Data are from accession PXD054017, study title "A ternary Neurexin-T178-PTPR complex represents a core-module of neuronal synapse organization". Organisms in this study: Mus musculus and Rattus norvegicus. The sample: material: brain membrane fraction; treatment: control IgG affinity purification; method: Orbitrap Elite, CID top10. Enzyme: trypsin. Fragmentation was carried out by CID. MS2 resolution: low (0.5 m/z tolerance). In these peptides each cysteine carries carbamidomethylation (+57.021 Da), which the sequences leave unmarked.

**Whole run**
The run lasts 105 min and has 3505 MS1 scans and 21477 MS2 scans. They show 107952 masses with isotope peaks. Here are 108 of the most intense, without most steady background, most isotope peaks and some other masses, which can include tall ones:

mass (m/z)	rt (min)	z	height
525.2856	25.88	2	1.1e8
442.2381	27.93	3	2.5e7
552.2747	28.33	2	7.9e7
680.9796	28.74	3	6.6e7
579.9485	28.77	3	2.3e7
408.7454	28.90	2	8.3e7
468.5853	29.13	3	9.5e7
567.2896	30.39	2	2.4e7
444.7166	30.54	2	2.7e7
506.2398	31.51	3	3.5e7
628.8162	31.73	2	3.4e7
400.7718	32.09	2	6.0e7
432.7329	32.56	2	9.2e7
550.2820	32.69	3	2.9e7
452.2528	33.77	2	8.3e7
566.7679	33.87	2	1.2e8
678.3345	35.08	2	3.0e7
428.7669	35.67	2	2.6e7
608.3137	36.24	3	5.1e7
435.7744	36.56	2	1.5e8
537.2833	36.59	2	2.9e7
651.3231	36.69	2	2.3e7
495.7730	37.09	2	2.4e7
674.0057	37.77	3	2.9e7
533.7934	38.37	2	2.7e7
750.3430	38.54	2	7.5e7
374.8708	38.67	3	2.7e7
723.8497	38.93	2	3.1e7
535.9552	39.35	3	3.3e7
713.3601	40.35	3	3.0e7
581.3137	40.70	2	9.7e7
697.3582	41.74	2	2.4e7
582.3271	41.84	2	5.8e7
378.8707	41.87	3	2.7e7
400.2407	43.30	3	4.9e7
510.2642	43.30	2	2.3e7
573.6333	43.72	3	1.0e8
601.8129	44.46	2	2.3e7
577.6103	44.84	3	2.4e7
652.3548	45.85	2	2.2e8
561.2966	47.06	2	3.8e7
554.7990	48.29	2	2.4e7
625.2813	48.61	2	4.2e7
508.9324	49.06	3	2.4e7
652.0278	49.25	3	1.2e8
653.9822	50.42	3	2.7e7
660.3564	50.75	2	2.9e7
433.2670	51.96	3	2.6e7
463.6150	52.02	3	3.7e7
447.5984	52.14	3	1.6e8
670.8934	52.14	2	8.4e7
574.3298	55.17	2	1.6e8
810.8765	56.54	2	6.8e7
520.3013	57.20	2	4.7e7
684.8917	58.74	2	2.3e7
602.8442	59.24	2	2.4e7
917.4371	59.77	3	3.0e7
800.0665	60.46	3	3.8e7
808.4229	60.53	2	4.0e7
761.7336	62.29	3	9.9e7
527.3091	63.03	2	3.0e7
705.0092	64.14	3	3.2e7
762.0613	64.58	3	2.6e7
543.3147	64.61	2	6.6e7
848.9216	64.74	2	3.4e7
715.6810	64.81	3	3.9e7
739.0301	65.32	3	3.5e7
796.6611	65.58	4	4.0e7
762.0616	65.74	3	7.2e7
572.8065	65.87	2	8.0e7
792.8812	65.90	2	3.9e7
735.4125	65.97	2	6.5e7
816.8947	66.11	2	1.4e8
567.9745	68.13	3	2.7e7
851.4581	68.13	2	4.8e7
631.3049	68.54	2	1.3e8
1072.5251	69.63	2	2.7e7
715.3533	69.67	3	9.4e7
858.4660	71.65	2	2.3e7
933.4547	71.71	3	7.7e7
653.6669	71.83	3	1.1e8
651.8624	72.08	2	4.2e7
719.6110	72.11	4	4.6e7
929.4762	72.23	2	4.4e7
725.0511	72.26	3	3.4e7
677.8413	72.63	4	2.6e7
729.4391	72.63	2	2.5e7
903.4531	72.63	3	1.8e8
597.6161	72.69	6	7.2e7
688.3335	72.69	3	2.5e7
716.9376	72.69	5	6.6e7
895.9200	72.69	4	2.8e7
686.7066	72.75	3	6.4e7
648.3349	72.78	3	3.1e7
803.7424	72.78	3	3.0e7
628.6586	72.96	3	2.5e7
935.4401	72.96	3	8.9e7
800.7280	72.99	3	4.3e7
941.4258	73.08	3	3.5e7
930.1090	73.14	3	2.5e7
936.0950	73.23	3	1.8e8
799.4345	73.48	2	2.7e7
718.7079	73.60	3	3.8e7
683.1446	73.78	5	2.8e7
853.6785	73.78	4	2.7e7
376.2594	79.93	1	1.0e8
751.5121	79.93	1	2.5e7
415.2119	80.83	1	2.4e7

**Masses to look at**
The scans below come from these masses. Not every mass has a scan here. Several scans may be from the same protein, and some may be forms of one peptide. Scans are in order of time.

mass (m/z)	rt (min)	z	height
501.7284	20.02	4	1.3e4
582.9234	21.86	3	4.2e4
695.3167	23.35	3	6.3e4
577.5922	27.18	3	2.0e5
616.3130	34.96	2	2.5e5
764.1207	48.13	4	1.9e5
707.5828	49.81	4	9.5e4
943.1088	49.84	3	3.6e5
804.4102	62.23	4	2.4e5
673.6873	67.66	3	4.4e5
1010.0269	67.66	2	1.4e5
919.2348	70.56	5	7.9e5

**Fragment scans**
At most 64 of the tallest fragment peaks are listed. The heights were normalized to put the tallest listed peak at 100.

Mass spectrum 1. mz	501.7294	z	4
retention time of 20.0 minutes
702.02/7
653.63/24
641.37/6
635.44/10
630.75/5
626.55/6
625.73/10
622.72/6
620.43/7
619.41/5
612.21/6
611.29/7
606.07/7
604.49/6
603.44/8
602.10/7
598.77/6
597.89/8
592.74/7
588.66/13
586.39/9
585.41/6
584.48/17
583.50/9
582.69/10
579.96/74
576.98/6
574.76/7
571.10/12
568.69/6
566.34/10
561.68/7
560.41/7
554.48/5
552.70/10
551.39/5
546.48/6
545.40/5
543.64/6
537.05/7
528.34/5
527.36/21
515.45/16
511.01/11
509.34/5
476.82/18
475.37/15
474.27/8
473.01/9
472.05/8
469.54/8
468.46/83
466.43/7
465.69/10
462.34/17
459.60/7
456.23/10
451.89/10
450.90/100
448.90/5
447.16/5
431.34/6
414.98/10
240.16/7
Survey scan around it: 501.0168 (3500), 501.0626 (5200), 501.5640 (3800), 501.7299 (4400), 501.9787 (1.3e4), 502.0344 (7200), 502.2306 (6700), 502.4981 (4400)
Assignment: EKSEAGPM(+15.99)EEPRPCSAGR
Match probability: 0.99
Labelled peaks:
| m/z | ion |
|---|---|
| 450.90 | y8 2+ |
| 468.46 | y12 3+ |
| 579.96 | y10 2+ |
| 653.63 | y11 2+ |
| 515.45 | y9 2+ |
| 456.23 | b4-H2O |
| 552.70 | b10 2+ |
| 474.27 | b4 |
| 545.40 | b5 |

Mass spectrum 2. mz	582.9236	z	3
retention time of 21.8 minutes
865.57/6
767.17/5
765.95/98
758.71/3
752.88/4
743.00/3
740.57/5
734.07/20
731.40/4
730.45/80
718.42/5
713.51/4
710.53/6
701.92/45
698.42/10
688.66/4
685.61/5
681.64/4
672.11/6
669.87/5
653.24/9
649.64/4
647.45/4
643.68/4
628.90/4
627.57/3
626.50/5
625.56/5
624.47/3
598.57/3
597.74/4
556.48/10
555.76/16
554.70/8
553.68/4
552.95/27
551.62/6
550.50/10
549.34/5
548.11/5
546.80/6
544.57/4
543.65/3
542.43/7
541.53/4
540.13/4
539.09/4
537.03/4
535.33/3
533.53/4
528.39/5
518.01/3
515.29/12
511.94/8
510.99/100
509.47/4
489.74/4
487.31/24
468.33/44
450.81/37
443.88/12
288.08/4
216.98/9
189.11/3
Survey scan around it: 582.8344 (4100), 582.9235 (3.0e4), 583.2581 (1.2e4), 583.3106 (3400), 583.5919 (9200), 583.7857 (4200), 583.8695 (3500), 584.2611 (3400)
Compared with scan 1, the neutral mass is about 257.14 Da lighter. Recurring here: that scan's y8 2+, y9 2+, y11 2+ and y12 3+. Moved by the same mass: that scan's b4 to 216.98 (b2 here), b5 to 288.08 (b3 here).
Assignment: SEAGPM(+15.99)EEPRPCSAGR
Match probability: 0.99
Labelled peaks:
| m/z | ion |
|---|---|
| 510.99 | y14 3+ |
| 765.95 | y14 2+ |
| 730.45 | y13 2+ |
| 701.92 | y12 2+ |
| 468.33 | y12 3+ |
| 450.81 | y8 2+ |
| 487.31 | y13 3+ |
| 515.29 | y9 2+ |
| 550.50 | b10 2+ or y5 |
| 653.24 | y11 2+ |
| 216.98 | b2 |
| 718.42 | b7 |
| 288.08 | b3 |
| 189.11 | a2 |

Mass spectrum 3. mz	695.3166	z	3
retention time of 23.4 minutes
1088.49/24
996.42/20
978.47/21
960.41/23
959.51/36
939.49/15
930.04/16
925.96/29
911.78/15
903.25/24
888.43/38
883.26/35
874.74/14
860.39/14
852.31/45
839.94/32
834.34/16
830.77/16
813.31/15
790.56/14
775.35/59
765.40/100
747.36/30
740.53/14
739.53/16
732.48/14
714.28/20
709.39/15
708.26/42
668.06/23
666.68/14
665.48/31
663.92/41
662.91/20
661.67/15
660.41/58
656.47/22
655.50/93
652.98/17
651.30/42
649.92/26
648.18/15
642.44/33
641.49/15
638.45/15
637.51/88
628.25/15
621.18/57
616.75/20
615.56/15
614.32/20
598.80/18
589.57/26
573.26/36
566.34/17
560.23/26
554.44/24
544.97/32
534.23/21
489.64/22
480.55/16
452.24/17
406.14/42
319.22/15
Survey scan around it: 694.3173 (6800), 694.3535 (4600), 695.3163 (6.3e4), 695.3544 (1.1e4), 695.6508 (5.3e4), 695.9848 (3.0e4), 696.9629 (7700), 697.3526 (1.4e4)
Assignment: SKGDCQVLAEGSSGSSQSGSR
Match probability: 0.99
Labelled peaks:
| m/z | ion |
|---|---|
| 765.40 | y8 |
| 655.50 | y14 2+ |
| 775.35 | b7 |
| 660.41 | b13 2+ |
| 621.18 | y6 |
| 852.31 | y9 |
| 651.30 | b13-H2O 2+ |
| 708.26 | y7 |
| 406.14 | y4 |
| 888.43 | b8 |
| 573.26 | b11 2+ |
| 959.51 | b9 |
| 883.26 | b18 2+ |
| 544.97 | b10 2+ |
| 839.94 | b17 2+ |
| 747.36 | y8-H2O or a7 |
| 1088.49 | b10 |
| 960.41 | b9 13C |
| 534.23 | y5 |
| 996.42 | y11 |
| 616.75 | b12 2+ |
| 598.80 | y13 2+ |
| 834.34 | y9-H2O |
| 709.39 | y7 13C |
| 319.22 | y3 |
| 939.49 | y10 |
| 911.78 | b19 2+ |
| 732.48 | b15 2+ |
| 860.39 | a8 |

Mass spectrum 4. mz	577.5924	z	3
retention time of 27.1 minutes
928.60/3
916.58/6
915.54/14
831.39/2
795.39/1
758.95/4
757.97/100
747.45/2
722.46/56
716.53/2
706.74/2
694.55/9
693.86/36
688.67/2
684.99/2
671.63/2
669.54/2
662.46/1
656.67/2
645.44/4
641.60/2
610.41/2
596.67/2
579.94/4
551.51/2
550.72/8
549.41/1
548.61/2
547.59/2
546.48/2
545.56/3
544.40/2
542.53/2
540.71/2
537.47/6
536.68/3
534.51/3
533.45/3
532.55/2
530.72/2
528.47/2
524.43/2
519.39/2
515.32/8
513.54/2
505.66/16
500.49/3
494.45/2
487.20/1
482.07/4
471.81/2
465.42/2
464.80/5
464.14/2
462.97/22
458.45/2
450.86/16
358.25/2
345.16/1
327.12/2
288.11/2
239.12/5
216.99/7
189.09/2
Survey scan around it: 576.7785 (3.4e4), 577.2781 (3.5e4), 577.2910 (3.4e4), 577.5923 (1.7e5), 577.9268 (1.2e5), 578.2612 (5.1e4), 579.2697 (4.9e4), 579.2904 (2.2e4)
Compared with scan 2, this peptide measures about 15.99 Da lighter. The peaks in common include scan 2's b3, y8 2+ and y9 2+. Moved by the same mass, divided by the ion's charge: scan 2's y11 2+ to 645.44, y12 2+ to 693.86, y12 3+ to 462.97, y13 2+ to 722.46, y14 2+ to 757.97.
Assignment: SEAGPMEEPRPCSAGR
Match probability: 0.99
Labelled peaks:
| m/z | ion |
|---|---|
| 757.97 | y14 2+ |
| 722.46 | y13 2+ |
| 693.86 | y12 2+ |
| 462.97 | y12 3+ |
| 450.86 | y8 2+ |
| 515.32 | y9 2+ |
| 464.80 | b9 2+ |
| 645.44 | y11 2+ |
| 579.94 | y10 2+ |
| 928.60 | b9 |
| 533.45 | y5-NH3 |
| 288.11 | b3 |

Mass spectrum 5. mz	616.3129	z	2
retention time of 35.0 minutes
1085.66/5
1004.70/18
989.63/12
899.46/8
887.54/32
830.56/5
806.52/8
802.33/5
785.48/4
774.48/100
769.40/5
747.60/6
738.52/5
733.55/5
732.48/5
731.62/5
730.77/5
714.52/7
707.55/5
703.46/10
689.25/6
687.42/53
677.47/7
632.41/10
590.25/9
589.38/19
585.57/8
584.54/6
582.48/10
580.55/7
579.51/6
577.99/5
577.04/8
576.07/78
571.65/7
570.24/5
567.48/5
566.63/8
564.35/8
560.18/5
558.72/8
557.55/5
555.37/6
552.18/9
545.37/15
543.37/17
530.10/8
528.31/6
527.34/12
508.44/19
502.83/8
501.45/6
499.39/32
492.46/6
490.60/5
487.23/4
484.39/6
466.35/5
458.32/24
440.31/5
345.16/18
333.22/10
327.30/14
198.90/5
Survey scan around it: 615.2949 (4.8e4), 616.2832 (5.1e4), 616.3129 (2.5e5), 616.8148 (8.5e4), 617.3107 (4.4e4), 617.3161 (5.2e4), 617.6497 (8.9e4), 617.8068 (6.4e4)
Assignment: DTQLSSGPLGEK
Match probability: 0.99
Labelled peaks:
| m/z | ion |
|---|---|
| 774.48 | y8 |
| 687.42 | y7 |
| 499.39 | y10-H2O 2+ |
| 887.54 | y9 |
| 458.32 | b4 |
| 508.44 | y10 2+ |
| 345.16 | b3 |
| 543.37 | y5 |
| 545.37 | b5 |
| 327.30 | b3-H2O |
| 527.34 | b5-H2O |
| 632.41 | b6 |
| 333.22 | y3 |
| 558.72 | y11 2+ |
| 899.46 | b9 |
| 689.25 | b7 |
| 769.40 | b8-NH3 |
| 440.31 | b4-H2O |
| 1085.66 | b11 |

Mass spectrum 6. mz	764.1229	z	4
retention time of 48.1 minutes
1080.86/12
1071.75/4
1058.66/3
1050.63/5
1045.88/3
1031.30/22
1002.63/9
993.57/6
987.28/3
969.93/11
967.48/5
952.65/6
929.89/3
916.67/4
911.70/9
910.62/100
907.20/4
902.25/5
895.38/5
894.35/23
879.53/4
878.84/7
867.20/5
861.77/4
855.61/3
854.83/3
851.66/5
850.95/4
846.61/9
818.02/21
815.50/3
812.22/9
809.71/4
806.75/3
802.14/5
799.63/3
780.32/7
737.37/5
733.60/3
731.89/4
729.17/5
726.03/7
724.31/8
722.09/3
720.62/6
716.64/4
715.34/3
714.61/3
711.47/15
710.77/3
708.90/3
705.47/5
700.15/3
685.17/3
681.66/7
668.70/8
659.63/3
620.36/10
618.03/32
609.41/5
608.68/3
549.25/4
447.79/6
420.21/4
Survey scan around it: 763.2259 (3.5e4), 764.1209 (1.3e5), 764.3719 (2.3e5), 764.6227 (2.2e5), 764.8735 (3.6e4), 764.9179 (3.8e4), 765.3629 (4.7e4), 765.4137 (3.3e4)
Assignment: TTALVFHSNEHVNALGQPSGVNCAELCK
Match probability: 0.99
Labelled peaks:
| m/z | ion |
|---|---|
| 910.62 | b17 2+ |
| 618.03 | y11 2+ |
| 894.35 | y7 |
| 1031.30 | b20 2+ |
| 818.02 | b15 2+ |
| 1080.86 | b21 2+ |
| 969.93 | b27 3+ |
| 620.36 | y5 |
| 812.22 | b23 3+ |
| 846.61 | b16 2+ |
| 1002.63 | b19 2+ |
| 668.70 | b19 3+ or b12 2+ |
| 780.32 | y6 |
| 895.38 | y7 13C |
| 1050.63 | y9 |
| 549.25 | y4 |
| 420.21 | y3 |

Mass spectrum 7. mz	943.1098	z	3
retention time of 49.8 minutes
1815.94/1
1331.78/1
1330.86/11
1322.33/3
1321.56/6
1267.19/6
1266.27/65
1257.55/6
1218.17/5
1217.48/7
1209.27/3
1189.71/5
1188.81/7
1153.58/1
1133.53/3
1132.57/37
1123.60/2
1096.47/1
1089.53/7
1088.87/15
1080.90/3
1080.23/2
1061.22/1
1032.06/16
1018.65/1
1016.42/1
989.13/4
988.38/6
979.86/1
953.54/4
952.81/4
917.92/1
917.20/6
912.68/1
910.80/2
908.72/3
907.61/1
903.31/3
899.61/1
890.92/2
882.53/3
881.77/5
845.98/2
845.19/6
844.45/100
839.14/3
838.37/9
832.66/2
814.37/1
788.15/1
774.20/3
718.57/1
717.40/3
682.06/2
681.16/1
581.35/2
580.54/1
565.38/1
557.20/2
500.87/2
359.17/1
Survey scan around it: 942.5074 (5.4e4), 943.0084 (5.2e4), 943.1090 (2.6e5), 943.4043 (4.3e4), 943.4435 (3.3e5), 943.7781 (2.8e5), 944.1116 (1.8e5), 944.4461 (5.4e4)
Assignment: APEPGLSNSAAASQWSLCPADEEQRR
Match probability: 0.99
Labelled peaks:
| m/z | ion |
|---|---|
| 844.45 | y23 3+ |
| 1088.87 | y19 2+ |
| 838.37 | y13 2+ or y23-H2O 3+ |
| 1217.48 | y22 2+ |
| 1188.81 | y21 2+ |
| 917.20 | y15 2+ |
| 988.38 | y17 2+ |
| 952.81 | y16 2+ |
| 774.20 | y12 2+ |
| 903.31 | y7 |
| 717.40 | y5 |
| 1153.58 | b13 |
| 718.57 | y5 13C |

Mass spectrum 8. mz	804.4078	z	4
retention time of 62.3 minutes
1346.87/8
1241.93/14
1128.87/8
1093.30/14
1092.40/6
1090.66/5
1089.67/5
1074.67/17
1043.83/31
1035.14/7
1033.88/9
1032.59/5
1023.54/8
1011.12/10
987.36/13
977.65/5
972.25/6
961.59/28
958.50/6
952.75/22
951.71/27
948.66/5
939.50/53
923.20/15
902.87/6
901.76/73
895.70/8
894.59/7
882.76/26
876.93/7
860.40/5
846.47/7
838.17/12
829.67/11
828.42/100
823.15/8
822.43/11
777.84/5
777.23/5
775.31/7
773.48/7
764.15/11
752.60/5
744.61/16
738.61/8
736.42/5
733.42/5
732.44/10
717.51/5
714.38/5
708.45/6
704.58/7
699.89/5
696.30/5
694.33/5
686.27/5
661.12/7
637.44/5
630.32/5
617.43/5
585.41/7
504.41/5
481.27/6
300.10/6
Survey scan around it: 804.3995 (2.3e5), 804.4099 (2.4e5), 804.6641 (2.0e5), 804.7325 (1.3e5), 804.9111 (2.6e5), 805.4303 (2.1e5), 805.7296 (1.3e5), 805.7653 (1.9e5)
Assignment: SPDVLGYPEAVLQN(+0.98)SRPPSEEPIHQLQGR
Match probability: 0.45
Could also be: SPDVLGYPEAVLQ(+0.98)NSRPPSEEPIHQLQGR [0.40]
Too few site-determining ions to place the modification firmly.
Labelled peaks, assuming the first:
| m/z | ion |
|---|---|
| 961.59 | b18 2+ |
| 744.61 | y13 2+ |
| 1241.93 | b12 |
| 822.43 | y14 2+ |
| 732.44 | b7 |
| 1011.12 | y27 3+ |
| 1128.87 | b11 |
| 738.61 | y6 |
| 948.66 | y8 |
| 733.42 | b7 13C |

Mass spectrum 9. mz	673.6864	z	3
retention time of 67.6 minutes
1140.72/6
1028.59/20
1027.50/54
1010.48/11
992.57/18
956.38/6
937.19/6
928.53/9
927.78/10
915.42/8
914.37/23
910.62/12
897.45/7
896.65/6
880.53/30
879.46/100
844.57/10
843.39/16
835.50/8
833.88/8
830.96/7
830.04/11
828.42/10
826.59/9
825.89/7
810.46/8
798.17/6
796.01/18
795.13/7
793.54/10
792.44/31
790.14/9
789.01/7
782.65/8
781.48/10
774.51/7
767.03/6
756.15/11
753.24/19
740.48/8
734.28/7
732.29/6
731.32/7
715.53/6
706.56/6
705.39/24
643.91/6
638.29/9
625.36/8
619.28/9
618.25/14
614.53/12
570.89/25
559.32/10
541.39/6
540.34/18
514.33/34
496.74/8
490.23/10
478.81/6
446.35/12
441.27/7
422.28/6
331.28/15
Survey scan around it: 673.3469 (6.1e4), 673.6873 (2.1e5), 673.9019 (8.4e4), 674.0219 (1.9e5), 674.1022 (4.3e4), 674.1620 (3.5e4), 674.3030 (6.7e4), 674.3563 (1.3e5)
Assignment: AQLQVMENLISSSQETIK
Match probability: 0.99
Labelled peaks:
| m/z | ion |
|---|---|
| 879.46 | y8 |
| 1027.50 | b9 |
| 514.33 | b9 2+ |
| 792.44 | y7 |
| 570.89 | b10 2+ |
| 705.39 | y6 |
| 914.37 | b8 |
| 1028.59 | b9 13C |
| 992.57 | y9 |
| 540.34 | b5 |
| 618.25 | y5 |
| 614.53 | b11 2+ |
| 910.62 | y16 2+ |
| 1010.48 | b9-NH3 |
| 830.04 | b15 2+ |
| 793.54 | y7 13C |
| 490.23 | y4 |
| 790.14 | y14 2+ |
| 496.74 | y9 2+ |
| 915.42 | b8 13C |
| 740.48 | y13 2+ |
| 897.45 | b8-NH3 |
| 774.51 | y7-H2O |
| 441.27 | b4 |
| 1140.72 | b10 |
| 541.39 | b5 13C |
| 706.56 | y6 13C |
| 937.19 | b17 2+ |

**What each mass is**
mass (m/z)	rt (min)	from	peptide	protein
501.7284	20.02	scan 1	EKSEAGPM(+15.99)EEPRPCSAGR	Insyn2a
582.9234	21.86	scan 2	SEAGPM(+15.99)EEPRPCSAGR	Insyn2a
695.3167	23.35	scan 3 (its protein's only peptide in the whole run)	SKGDCQVLAEGSSGSSQSGSR	Trim37 (rests on one peptide)
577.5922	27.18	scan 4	SEAGPMEEPRPCSAGR	Insyn2a
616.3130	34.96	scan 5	DTQLSSGPLGEK	Insyn2a
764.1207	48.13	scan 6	TTALVFHSNEHVNALGQPSGVNCAELCK	Insyn2a
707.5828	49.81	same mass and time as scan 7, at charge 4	APEPGLSNSAAASQWSLCPADEEQRR	Insyn2a
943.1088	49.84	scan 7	APEPGLSNSAAASQWSLCPADEEQRR	Insyn2a
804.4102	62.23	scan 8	SPDVLGYPEAVLQN(+0.98)SRPPSEEPIHQLQGR (site uncertain)	Insyn2a
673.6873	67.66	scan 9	AQLQVMENLISSSQETIK	Insyn2a
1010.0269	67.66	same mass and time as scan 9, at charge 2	AQLQVMENLISSSQETIK	Insyn2a
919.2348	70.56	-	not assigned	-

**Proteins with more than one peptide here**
- Scans 1, 2, 4, 5, 6, 7, 8 and 9: 7 peptides of Inhibitory synaptic factor 2A (Insyn2a, Q3USH1, Mus musculus). These scans cover residues 61-72, 149-166, 170-226, 264-289 and 351-368 of its 422 residues.